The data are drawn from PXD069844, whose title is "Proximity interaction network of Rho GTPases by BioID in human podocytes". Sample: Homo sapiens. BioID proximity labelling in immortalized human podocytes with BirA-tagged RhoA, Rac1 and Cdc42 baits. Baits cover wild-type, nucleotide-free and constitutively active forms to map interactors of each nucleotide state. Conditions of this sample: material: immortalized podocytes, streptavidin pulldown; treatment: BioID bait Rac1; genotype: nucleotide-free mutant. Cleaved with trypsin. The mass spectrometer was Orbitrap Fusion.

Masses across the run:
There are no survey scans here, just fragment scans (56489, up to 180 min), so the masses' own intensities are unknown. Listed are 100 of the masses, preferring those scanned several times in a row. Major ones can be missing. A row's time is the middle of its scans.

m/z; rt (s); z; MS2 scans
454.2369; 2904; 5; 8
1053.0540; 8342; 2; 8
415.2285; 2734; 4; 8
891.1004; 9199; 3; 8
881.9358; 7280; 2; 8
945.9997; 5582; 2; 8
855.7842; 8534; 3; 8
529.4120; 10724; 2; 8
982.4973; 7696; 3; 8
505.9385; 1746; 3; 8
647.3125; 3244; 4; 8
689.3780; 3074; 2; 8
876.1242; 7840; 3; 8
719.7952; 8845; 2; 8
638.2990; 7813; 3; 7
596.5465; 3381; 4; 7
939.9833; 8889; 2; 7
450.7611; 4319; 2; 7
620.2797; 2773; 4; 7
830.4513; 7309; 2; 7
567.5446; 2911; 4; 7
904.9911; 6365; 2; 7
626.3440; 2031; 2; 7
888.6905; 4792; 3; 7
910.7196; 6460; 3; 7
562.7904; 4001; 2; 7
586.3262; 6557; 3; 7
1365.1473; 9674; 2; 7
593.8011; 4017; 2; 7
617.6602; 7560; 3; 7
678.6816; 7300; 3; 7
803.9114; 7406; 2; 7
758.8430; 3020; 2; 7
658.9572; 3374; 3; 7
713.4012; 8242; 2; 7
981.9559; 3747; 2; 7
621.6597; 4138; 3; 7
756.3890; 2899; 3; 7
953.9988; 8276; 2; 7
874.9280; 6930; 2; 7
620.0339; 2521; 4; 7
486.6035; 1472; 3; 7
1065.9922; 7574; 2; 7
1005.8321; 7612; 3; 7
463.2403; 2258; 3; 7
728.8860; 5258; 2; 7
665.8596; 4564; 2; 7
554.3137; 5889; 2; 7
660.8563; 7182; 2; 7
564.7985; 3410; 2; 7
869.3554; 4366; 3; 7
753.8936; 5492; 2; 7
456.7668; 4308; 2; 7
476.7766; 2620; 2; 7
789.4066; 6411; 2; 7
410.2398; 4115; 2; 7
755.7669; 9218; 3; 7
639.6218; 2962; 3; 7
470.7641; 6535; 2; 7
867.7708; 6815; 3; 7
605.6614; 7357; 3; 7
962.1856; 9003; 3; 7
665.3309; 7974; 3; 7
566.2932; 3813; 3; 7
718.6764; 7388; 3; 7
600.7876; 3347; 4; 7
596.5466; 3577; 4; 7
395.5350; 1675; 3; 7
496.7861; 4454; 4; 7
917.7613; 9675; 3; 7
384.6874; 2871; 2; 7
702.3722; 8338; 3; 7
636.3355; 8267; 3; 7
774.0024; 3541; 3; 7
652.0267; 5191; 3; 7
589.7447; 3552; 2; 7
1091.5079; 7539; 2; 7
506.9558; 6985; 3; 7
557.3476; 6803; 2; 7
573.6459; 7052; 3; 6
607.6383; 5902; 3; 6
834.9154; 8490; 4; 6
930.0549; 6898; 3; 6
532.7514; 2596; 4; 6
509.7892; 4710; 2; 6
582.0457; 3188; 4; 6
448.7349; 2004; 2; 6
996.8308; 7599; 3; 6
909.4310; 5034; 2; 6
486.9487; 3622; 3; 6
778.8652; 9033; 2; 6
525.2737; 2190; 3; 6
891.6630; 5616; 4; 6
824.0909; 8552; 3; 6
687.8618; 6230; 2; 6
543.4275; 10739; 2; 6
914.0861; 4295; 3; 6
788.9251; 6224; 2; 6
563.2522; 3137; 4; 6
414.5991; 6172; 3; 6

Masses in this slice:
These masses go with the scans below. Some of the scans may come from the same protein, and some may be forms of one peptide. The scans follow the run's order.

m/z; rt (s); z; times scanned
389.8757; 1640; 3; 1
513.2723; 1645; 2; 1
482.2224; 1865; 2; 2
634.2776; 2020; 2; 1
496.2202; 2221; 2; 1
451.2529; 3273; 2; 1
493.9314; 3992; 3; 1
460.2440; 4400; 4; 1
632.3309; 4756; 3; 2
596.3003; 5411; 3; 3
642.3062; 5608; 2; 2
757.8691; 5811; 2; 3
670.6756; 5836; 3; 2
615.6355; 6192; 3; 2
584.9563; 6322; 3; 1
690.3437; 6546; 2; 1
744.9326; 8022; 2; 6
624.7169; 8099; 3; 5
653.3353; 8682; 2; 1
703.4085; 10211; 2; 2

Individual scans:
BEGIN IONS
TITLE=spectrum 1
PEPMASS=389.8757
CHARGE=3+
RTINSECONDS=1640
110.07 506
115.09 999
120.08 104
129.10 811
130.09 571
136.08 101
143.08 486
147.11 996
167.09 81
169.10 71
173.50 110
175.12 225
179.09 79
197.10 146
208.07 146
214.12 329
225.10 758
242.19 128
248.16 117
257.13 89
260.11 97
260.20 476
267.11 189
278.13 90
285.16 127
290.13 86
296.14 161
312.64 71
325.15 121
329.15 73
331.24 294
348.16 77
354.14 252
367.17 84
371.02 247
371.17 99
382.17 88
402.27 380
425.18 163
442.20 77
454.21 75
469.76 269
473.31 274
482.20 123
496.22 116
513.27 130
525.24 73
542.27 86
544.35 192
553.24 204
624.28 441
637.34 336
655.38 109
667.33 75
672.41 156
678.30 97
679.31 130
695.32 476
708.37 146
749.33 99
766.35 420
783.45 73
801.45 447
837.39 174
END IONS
Leading candidate: AASHEQAAAALK
P(correct): 99%
Protein: Disks large homolog 1 (DLG1, Q12959)
Fragment matches:
a2+	115.09
y1+	147.11
y1-H2O+	129.10
internal SH	225.10
y1-NH3+	130.09
H immonium	110.07
b2+	143.08
y2+	260.20
b7+	695.32
y8+	801.45
b6+	624.28
b8+	766.35
y4+	402.27
internal AAA	214.12
y3+	331.24
y5+	473.31
y9++	469.76
internal SHE	354.14
y6+	544.35
internal HE	267.11
b9+	837.39
internal ASHE	425.18
internal ASH	296.14
y7+	672.41
internal SH-CO	197.10
y2-H2O+	242.19
internal AAAA	285.16
internal SHEQ	482.20
b5+	496.22
y7-NH3+	655.38
b8-NH3+	749.33
internal ASH-H2O	278.13
b4+	367.17
b7++	348.16
internal EQA	329.15
y8-H2O+	783.45
b6++	312.64

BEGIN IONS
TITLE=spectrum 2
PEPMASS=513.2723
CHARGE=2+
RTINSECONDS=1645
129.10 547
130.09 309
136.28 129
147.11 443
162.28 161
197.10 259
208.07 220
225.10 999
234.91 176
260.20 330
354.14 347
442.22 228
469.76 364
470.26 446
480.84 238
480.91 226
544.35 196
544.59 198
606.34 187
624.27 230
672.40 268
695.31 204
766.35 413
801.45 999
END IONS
Relative to scan 1, this peptide measures about 142.08 Da lighter. The peaks in common include that scan's y1+, y2+, y6+, y7+, y8+ and y9++. Moved by the same mass: scan 1's b4+ to 225.10 (b2+ here), b5+ to 354.14 (b3+ here), b8+ to 624.27 (b6+ here), b9+ to 695.31 (b7+ here).
Leading candidate: SHEQAAAALK
P(correct): 99%
Protein: Disks large homolog 1 (DLG1, Q12959) (or a close relative)
Fragment matches:
y8+	801.45
b2+	225.10
y1-H2O+	129.10
y1+	147.11
b8+	766.35
y9++	469.76
b3+	354.14
y2+	260.20
y1-NH3+	130.09
y7+	672.40
a2+	197.10
b6+	624.27
b7+	695.31
y6+	544.35

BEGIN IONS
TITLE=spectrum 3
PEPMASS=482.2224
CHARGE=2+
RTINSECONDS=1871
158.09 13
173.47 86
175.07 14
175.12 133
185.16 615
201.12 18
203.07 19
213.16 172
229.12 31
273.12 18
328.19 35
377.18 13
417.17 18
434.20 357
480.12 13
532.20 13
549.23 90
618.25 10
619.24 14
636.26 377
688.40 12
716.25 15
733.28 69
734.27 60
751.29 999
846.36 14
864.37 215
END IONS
Leading candidate: VLDSDGSDR
P(correct): 99%
Protein: BAR/IMD domain-containing adapter protein 2 (BAIAP2, Q9UQB8)
Fragment matches:
y7+	751.29
a2+	185.16
y6+	636.26
y4+	434.20
y8+	864.37
b2+	213.16
y1+	175.12
y5+	549.23
y7-H2O+	733.28
b3+	328.19
internal LD	229.12
internal DS	203.07
y4-NH3+	417.17
internal LD-CO	201.12
y2-NH3+	273.12
y6-NH3+	619.24
internal DS-CO	175.07
y8-H2O+	846.36
y3+	377.18
y5-NH3+	532.20
y1-NH3+	158.09
y6-H2O+	618.25

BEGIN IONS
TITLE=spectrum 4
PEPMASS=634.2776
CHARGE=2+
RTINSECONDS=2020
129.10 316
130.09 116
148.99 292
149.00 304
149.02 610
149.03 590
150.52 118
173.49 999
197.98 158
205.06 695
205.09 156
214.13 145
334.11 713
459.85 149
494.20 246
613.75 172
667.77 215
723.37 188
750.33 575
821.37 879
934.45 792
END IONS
Leading candidate: M(ox)GELASES(fo)QGSK
P(correct): 15%
Close rivals: M(ox)GELASESQGS(fo)K, probability 15%; M(ox)GELAS(fo)ESQGSK, probability 10%
Protein: BAR/IMD domain-containing adapter protein 2 (BAIAP2, Q9UQB8), if the peptide is right
Fragment matches, assuming the first:
y8+	821.37
y9+	934.45
b3+	334.11
b2+	205.06
y7+	750.33
y1-H2O+	129.10
y1-NH3+	130.09

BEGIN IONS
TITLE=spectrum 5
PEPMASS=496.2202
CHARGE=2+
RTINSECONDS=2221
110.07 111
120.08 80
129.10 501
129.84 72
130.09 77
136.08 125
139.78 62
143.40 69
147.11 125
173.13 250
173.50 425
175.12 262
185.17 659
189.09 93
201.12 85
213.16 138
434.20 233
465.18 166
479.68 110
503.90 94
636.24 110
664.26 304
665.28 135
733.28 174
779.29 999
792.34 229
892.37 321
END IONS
Compared with scan 3, the neutral mass is about 28.00 Da heavier. The peaks in common include that scan's b2+, y1+ and y4+. Shifted by that mass: that scan's y6+ to 664.26, y7+ to 779.29, y8+ to 892.37.
Leading candidate: VLDS(fo)DGSDR
P(correct): 85%
Protein: BAR/IMD domain-containing adapter protein 2 (BAIAP2, Q9UQB8)
Fragment matches:
y7+	779.29
a2+	185.17
y8+	892.37
y6+	664.26
y1+	175.12
y4+	434.20
b2+	213.16

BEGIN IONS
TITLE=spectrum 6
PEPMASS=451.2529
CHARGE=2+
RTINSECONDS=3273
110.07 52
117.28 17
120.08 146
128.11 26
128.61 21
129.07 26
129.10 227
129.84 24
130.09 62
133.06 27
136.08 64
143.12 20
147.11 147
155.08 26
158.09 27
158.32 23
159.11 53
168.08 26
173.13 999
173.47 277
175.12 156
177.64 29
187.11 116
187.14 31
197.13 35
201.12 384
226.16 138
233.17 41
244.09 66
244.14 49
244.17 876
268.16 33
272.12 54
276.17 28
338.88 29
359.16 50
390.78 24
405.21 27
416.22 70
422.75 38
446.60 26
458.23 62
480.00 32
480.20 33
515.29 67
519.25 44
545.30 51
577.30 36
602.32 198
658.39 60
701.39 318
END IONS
Leading candidate: SIVSVGDPK
P(correct): 99%
Protein: Serine/threonine-protein kinase PAK 1 (PAK1, Q13153) (or a close relative)
Fragment matches:
a2+	173.13
y2+	244.17
b2+	201.12
y7+	701.39
y1-H2O+	129.10
y6+	602.32
y1+	147.11
y2-H2O+	226.16
internal VS	187.11
y4+	416.22
y5+	515.29
y1-NH3+	130.09
internal VGD	272.12
internal VS-CO	159.11

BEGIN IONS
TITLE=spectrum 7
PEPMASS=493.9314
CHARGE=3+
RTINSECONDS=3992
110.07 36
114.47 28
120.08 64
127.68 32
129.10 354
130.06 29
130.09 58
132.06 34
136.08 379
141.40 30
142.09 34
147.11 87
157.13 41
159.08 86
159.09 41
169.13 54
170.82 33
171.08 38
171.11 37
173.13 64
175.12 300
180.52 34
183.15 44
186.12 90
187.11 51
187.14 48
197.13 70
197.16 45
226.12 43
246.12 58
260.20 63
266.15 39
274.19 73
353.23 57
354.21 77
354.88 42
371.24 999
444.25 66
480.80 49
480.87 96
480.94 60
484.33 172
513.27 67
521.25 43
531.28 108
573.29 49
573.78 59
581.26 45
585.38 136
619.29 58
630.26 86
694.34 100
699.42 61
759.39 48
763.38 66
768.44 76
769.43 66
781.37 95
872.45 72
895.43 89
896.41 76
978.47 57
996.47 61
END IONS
Leading candidate: NKKITFEDSEIR
P(correct): 90%
Protein: G-protein coupled receptor 22 (GPR22, Q99680)
Fragment matches:
b3+	371.24
y1+	175.12
b4+	484.33
b5+	585.38
b3++	186.12
b3-NH3+	354.21
F immonium	120.08
y8+	996.47
b3-H2O+	353.23
b2-NH3+	226.12

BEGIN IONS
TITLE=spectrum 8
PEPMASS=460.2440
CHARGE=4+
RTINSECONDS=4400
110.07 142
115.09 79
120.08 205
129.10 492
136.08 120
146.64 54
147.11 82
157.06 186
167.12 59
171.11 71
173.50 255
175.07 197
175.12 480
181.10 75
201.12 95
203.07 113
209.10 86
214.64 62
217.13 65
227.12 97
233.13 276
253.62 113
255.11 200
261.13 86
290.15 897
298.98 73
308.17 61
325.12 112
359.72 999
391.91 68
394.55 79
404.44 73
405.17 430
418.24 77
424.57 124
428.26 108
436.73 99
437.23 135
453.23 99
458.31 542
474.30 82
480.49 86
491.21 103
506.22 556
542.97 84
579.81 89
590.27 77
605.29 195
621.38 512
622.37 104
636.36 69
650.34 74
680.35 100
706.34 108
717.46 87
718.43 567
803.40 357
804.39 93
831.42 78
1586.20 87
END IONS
Leading candidate: NPFAHVQLKPTVTN(deam)DR
P(correct): 99%
Protein: BAR/IMD domain-containing adapter protein 2 (BAIAP2, Q9UQB8)
Fragment matches:
y2+	290.15
y4+	506.22
y1+	175.12
y3+	405.17
y7+	803.40
F immonium	120.08
y5+	605.29
H immonium	110.07
y11+++	424.57
y4++	253.62
y6+	706.34
internal PFAHVQ	680.35
y14+++	542.97
y11++	636.36
internal AHV	308.17

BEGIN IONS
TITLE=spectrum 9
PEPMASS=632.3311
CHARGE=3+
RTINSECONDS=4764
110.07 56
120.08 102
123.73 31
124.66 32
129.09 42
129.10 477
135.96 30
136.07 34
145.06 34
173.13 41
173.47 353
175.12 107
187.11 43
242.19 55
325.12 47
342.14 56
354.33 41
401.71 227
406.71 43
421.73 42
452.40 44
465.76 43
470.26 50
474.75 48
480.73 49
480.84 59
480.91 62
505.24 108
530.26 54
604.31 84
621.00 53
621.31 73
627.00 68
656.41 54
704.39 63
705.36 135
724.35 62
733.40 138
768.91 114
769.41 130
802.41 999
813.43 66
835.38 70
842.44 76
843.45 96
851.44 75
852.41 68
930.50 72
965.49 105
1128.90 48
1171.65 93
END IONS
Leading candidate: no reliable match

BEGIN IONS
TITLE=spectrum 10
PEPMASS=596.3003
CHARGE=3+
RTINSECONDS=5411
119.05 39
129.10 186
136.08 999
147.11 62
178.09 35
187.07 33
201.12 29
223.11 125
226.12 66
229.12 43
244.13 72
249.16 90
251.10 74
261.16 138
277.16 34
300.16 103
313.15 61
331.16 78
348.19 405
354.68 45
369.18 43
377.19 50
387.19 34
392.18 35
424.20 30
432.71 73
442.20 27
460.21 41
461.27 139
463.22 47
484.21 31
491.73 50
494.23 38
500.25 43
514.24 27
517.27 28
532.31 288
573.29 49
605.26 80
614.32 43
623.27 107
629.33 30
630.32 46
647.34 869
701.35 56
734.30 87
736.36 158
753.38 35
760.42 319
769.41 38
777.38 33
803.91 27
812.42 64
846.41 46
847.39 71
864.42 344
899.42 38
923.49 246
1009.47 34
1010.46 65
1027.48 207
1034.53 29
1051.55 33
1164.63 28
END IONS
Leading candidate: YSDKELQYIDAISNK
P(correct): 99%
Protein: BAR/IMD domain-containing adapter protein 2 (BAIAP2, Q9UQB8)
Fragment matches:
Y immonium	136.08
y6+	647.34
y3+	348.19
b7+	864.42
y7+	760.42
y5+	532.31
y8+	923.49
b8+	1027.48
y1-H2O+	129.10
b6+	736.36
y4+	461.27
y2+	261.16
a2+	223.11
b5+	623.27
internal IDA	300.16
internal YI-CO	249.16
b5-H2O+	605.26
y3-NH3+	331.16
b2+	251.10
b7++	432.71
y2-NH3+	244.13
b7-NH3+	847.39
b8-NH3+	1010.46
y14++	812.42
y1+	147.11
internal YIDA	463.22
y6-NH3+	630.32
b7-H2O+	846.41
internal ID	229.12
internal SDKE	460.21
b4+	494.23
internal YID	392.18
internal DAIS	387.19
b8-H2O+	1009.47
internal YI	277.16
internal DA	187.07
y9+	1051.55
b7-NH3++	424.20
y6-H2O+	629.33
y9-NH3+	1034.53
internal IS	201.12
y10+	1164.63
y9-H2O++	517.27
y14-NH3++	803.91
b8++	514.24

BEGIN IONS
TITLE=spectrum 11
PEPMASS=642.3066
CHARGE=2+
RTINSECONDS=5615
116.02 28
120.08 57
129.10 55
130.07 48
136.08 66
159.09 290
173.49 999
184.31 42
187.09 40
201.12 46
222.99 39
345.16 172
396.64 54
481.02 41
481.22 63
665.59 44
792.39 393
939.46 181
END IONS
Leading candidate: TGWFPANYAEK
P(correct): 60%
Protein: Intersectin-1 (ITSN1, Q15811), if the peptide is right
Fragment matches:
y7+	792.39
W immonium	159.09
y8+	939.46
b3+	345.16
Y immonium	136.08
F immonium	120.08
y1-H2O+	129.10

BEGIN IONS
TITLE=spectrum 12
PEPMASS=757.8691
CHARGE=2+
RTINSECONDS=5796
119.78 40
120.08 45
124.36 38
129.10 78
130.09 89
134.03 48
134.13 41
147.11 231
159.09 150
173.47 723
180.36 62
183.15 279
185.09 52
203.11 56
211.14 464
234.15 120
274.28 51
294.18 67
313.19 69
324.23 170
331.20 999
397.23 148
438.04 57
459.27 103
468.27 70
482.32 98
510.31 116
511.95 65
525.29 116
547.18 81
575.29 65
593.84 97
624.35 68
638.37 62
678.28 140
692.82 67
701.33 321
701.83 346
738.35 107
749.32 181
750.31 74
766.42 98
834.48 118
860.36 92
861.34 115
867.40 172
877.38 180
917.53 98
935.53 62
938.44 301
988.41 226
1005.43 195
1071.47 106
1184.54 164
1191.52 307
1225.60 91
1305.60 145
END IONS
Leading candidate: LPLWQQAC(cm)ADPSK
P(correct): 99%
Protein: BAR/IMD domain-containing adapter protein 2 (BAIAP2, Q9UQB8)
Fragment matches:
y3+	331.20
b2+	211.14
y12++ 13C	701.83
y12++	701.33
y10+	1191.52
a2+	183.15
y1+	147.11
y9-NH3+	988.41
y9+	1005.43
y7+	749.32
y8+	877.38
b3+	324.23
b10+	1184.54
W immonium	159.09
internal PLW	397.23
y6+	678.28
y2+	234.15
b4+	510.31
internal PLWQ	525.29
a4+	482.32
b6+	766.42
y8-NH3+	860.36
y1-NH3+	130.09
y1-H2O+	129.10
y3-H2O+	313.19
y12-NH3++	692.82
b5+	638.37
internal PS	185.09

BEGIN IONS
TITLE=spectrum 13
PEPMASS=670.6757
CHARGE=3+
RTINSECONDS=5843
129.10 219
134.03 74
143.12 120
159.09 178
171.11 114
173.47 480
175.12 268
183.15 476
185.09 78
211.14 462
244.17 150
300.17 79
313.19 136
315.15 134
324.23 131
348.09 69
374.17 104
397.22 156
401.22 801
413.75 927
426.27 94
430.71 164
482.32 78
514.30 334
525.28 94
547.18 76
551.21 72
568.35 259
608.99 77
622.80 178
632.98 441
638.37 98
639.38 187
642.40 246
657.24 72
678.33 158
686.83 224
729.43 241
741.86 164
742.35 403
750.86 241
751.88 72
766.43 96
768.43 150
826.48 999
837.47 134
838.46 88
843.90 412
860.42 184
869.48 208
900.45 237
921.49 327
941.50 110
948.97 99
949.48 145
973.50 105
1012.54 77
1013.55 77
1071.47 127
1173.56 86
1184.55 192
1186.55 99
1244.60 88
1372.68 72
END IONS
Compared with scan 12, this peptide measures about 495.28 Da heavier. The peaks in common include that scan's b2+, b3+, b5+, b6+ and b10+. Shifted by that mass: scan 12's y1+ to 642.40 (y5+ here), y2+ to 729.43 (y6+ here), y3+ to 826.48 (y7+ here), y6+ to 1173.56 (y10+ here), y7+ to 1244.60 (y11+ here).
Leading candidate: LPLWQQAC(cm)ADPSKIPER
P(correct): 99%
Protein: BAR/IMD domain-containing adapter protein 2 (BAIAP2, Q9UQB8)
Fragment matches:
y7+	826.48
y7++	413.75
y3+	401.22
a2+	183.15
b2+	211.14
y16+++	632.98
y14++	843.90
y13-NH3++	742.35
y4+	514.30
y1+	175.12
y5+	642.40
y6+	729.43
y13++	750.86
y15++	900.45
y12++	686.83
b10+	1184.55
y11++	622.80
W immonium	159.09
y13-H2O++	741.86
y12-NH3++	678.33
internal PLW	397.22
y16++ 13C	949.48
y5-NH3++	313.19
internal WQ	315.15
b7+	837.47
b3+	324.23
y8+	941.50
y16++	948.97
b5+	638.37
b6+	766.43
internal PSKI	426.27
internal PLWQ	525.28
y11+	1244.60
y10+	1173.56
internal LW	300.17
internal PS	185.09
y9+ 13C	1013.55
y9+	1012.54
internal C(cm)AD	348.09

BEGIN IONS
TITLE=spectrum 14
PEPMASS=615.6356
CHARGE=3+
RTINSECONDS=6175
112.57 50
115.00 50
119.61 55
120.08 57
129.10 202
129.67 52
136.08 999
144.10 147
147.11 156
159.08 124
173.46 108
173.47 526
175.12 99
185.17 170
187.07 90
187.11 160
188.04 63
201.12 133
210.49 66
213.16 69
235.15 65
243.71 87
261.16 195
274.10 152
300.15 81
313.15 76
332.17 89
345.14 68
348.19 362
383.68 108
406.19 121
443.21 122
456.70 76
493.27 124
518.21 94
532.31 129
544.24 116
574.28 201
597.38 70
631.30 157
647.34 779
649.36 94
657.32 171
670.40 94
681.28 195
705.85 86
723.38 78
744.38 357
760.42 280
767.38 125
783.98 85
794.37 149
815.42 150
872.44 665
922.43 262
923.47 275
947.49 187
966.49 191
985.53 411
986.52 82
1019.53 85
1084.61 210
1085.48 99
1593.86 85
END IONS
Relative to scan 10, this peptide measures about 58.01 Da heavier. The peaks in common include scan 10's y1+, y2+, y3+, y5+, y6+ and y7+. Moved by the same mass: that scan's b5+ to 681.28, b6+ to 794.37, b7+ to 922.43, b8+ to 1085.48.
Leading candidate: YSDK(cm)ELQYIDAISNK
P(correct): 70%
Protein: BAR/IMD domain-containing adapter protein 2 (BAIAP2, Q9UQB8), if the peptide is right
Fragment matches:
Y immonium	136.08
y6+	647.34
y3+	348.19
y7+	760.42
y8+	923.47
b7+	922.43
y1-H2O+	129.10
b5+	681.28
y2+	261.16
y1+	147.11
b6+	794.37
y5+	532.31
b8+	1085.48
internal SDK(cm)E	518.21
internal IDA	300.15

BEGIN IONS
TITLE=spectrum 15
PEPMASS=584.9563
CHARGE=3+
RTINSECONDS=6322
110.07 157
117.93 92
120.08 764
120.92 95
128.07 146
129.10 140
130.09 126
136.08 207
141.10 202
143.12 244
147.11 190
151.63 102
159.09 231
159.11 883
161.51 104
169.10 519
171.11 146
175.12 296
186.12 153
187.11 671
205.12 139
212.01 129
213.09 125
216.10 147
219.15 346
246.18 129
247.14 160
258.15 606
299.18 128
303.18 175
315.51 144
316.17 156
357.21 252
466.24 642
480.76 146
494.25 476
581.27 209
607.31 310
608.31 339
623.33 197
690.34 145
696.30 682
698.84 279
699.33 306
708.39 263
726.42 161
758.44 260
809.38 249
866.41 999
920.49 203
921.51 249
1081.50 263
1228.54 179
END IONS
Leading candidate: SVAVPAFSQGLDDYGAR
P(correct): 99%
Protein: BAR/IMD domain-containing adapter protein 2 (BAIAP2, Q9UQB8)
Fragment matches:
y8+	866.41
a2+	159.11
F immonium	120.08
y6+	696.30
b2+	187.11
y4+	466.24
b3+	258.15
b2-H2O+	169.10
y1+	175.12
y13++	698.84
y10+	1081.50
b4+	357.21
y7+	809.38
internal VA-CO	143.12
y5+	581.27
Y immonium	136.08
y3+	303.18
internal PAF	316.17
internal SQ	216.10
internal VA	171.11
internal QGL	299.18

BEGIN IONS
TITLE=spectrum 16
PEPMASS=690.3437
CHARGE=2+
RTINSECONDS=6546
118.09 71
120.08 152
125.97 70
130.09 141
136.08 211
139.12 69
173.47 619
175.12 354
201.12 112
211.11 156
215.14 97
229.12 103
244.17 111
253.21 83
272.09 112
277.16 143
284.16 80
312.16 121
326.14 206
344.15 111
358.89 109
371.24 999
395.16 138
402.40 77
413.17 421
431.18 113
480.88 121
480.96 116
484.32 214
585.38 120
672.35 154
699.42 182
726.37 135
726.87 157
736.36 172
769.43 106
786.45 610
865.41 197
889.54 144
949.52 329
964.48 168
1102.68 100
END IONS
Leading candidate: (fo)-LSDSYSNTLPVR
P(correct): 85%
Protein: BAR/IMD domain-containing adapter protein 2 (BAIAP2, Q9UQB8)
Fragment matches:
y3+	371.24
y7+	786.45
b4-H2O+	413.17
y1+	175.12
y8+	949.52
y4+	484.32
Y immonium	136.08
b3-H2O+	326.14
y6+	699.42
b2-H2O+	211.11
y5+	585.38
b4+	431.18
a2+	201.12
b3+	344.15
y7-NH3+	769.43
b2+	229.12
internal TL	215.14

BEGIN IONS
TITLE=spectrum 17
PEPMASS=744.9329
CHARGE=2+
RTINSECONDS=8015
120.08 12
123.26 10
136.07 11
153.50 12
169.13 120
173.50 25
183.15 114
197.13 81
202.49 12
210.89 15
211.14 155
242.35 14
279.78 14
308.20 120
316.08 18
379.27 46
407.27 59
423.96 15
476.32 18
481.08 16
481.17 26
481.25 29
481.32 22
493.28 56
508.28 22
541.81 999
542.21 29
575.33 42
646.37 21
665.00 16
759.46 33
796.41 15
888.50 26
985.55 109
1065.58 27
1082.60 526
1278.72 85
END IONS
Leading candidate: PLPVPPELAPFVGR
P(correct): 99%
Protein: BAR/IMD domain-containing adapter protein 2 (BAIAP2, Q9UQB8)
Fragment matches:
y10++	541.81
y10+	1082.60
b2+	211.14
b3+	308.20
internal PV-CO	169.13
a2+	183.15
y9+	985.55
y12+	1278.72
internal PV	197.13
b4+	407.27
y9++	493.28
a4+	379.27
y5+	575.33
y7+	759.46
y10-NH3+	1065.58
y8+	888.50
internal PPELA	508.28
y6+	646.37
F immonium	120.08

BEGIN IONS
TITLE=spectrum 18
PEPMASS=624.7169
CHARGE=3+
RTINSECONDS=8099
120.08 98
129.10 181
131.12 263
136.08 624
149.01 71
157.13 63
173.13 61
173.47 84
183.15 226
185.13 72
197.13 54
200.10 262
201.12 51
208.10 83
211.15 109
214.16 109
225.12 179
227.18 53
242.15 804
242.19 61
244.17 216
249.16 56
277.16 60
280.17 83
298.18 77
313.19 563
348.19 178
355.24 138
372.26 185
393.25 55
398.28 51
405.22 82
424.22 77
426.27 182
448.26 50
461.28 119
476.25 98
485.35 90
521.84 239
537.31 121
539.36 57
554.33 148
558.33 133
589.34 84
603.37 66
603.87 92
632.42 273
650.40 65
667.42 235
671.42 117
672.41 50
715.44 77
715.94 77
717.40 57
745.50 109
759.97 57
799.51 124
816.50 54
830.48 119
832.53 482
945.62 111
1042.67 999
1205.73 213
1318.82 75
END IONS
Leading candidate: LQIAQLYPISIFIKPK
P(correct): 99%
Protein: Disks large homolog 1 (DLG1, Q12959)
Fragment matches:
y9+	1042.67
b2+	242.15
Y immonium	136.08
internal QIA	313.19
y7+	832.53
y5+	632.42
internal AQ	200.10
y9++	521.84
b6+	667.42
internal PI-CO	183.15
y2+	244.17
y10+	1205.73
y3+	372.26
b4+	426.27
y1-H2O+	129.10
b2-NH3+	225.12
internal SIF	348.19
b5+	554.33
b3+	355.24
internal PISIF	558.33
b5-NH3+	537.31
b7+	830.48
internal ISIF	461.28
internal PISIFI	671.42
y8+	945.62
a2+	214.16
y6+	745.50
internal PI	211.15
F immonium	120.08
internal AQLY	476.25
y10++ 13C	603.87
y4+	485.35
internal PIS-H2O	280.17
internal QLY	405.22
internal PIS	298.18
y11+	1318.82
internal IA	185.13
y10++	603.37
internal IA-CO	157.13
internal IS-CO	173.13
internal IK	242.19
internal LY	277.16
internal LY-CO	249.16
internal IS	201.12
a4+	398.28

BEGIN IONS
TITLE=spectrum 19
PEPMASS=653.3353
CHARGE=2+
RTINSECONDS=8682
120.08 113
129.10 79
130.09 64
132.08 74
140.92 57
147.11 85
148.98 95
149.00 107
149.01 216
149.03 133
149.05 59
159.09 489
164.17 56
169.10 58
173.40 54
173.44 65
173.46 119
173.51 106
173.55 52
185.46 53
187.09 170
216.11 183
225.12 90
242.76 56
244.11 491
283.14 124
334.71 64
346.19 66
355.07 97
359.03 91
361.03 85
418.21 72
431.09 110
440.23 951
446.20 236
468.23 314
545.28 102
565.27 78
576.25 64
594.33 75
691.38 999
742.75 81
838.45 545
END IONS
Leading candidate: (pyro)-QIGWFPANYVK
P(correct): 99%
Protein: Intersectin-1 (ITSN1, Q15811)
Fragment matches:
y6+	691.38
a4+	440.23
y7+	838.45
W immonium	159.09
b4+	468.23
internal PANY	446.20
internal PAN	283.14
F immonium	120.08
internal PANYV	545.28
b2+	225.12
y1+	147.11
y1-H2O+	129.10
y6++	346.19
y1-NH3+	130.09

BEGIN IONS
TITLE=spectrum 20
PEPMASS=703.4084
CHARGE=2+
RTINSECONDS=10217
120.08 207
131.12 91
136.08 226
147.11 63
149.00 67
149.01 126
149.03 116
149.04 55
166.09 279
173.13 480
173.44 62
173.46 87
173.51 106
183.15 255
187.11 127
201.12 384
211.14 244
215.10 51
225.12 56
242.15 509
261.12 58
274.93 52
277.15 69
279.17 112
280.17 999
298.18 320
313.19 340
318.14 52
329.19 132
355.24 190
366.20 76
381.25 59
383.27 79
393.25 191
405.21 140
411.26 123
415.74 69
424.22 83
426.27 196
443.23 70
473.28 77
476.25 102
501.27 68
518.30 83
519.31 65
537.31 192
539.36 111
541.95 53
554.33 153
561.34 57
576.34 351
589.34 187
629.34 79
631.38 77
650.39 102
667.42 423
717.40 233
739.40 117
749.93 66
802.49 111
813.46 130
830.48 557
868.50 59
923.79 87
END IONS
Compared with scan 18, this peptide measures about 466.33 Da lighter. Recurring here: that scan's b2+, b3+, b4+, b5+, b6+ and b7+. Shifted by that mass: scan 18's y5+ to 166.09 (y1+ here), y6+ to 279.17 (y2+ here), y7+ to 366.20 (y3+ here), y9+ to 576.34 (y5+ here), y10+ to 739.40 (y6+ here).
Leading candidate: LQIAQLYPISIF
P(correct): 99%
Protein: Disks large homolog 1 (DLG1, Q12959)
Fragment matches:
internal PIS-H2O	280.17
b7+	830.48
b2+	242.15
b6+	667.42
y5+	576.34
internal QIA	313.19
internal PIS	298.18
y1+	166.09
Y immonium	136.08
F immonium	120.08
b4+	426.27
b5-NH3+	537.31
b3+	355.24
b5+	554.33
internal QLY	405.21
b7-NH3+	813.46
internal PISI	411.26
y6+	739.40
y2+	279.17
a7+	802.49
internal AQLY	476.25
b6-NH3+	650.39
y3+	366.20
b2-NH3+	225.12

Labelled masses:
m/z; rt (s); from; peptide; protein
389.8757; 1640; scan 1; AASHEQAAAALK; DLG1
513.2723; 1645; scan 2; SHEQAAAALK; DLG1 (or a close relative)
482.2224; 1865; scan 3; VLDSDGSDR; BAIAP2
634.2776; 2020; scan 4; M(ox)GELASES(fo)QGSK (only a guess); BAIAP2, if the peptide is right
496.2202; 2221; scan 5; VLDS(fo)DGSDR; BAIAP2
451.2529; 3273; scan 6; SIVSVGDPK; PAK1 (or a close relative)
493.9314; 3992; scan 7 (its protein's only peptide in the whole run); NKKITFEDSEIR; GPR22 (rests on one peptide)
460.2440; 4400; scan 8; NPFAHVQLKPTVTN(deam)DR; BAIAP2
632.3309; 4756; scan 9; unlabelled; -
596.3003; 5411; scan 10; YSDKELQYIDAISNK; BAIAP2
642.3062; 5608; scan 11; TGWFPANYAEK (uncertain); ITSN1, if the peptide is right
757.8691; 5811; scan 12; LPLWQQAC(cm)ADPSK; BAIAP2
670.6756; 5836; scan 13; LPLWQQAC(cm)ADPSKIPER; BAIAP2
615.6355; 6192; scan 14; YSDK(cm)ELQYIDAISNK (uncertain); BAIAP2, if the peptide is right
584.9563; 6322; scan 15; SVAVPAFSQGLDDYGAR; BAIAP2
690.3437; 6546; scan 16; (fo)-LSDSYSNTLPVR; BAIAP2
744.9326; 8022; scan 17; PLPVPPELAPFVGR; BAIAP2
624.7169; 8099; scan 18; LQIAQLYPISIFIKPK; DLG1
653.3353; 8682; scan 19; (pyro)-QIGWFPANYVK; ITSN1
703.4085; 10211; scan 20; LQIAQLYPISIF; DLG1

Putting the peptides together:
- Scans 1, 2, 18 and 20: 4 peptides of Disks large homolog 1 (DLG1, Q12959). These scans cover residues 522-533 and 818-833 of its 904 residues. 1 of the peptides could also come from a close relative.
- Scans 3, 5, 8, 10, 12, 13, 15, 16 and 17: 8 peptides of BAR/IMD domain-containing adapter protein 2 (BAIAP2, Q9UQB8). These scans cover residues 157-171, 223-239, 276-289, 333-344, 434-442, 492-508 and 513-528 of its 552 residues. Scans 4 and 14 may belong here too.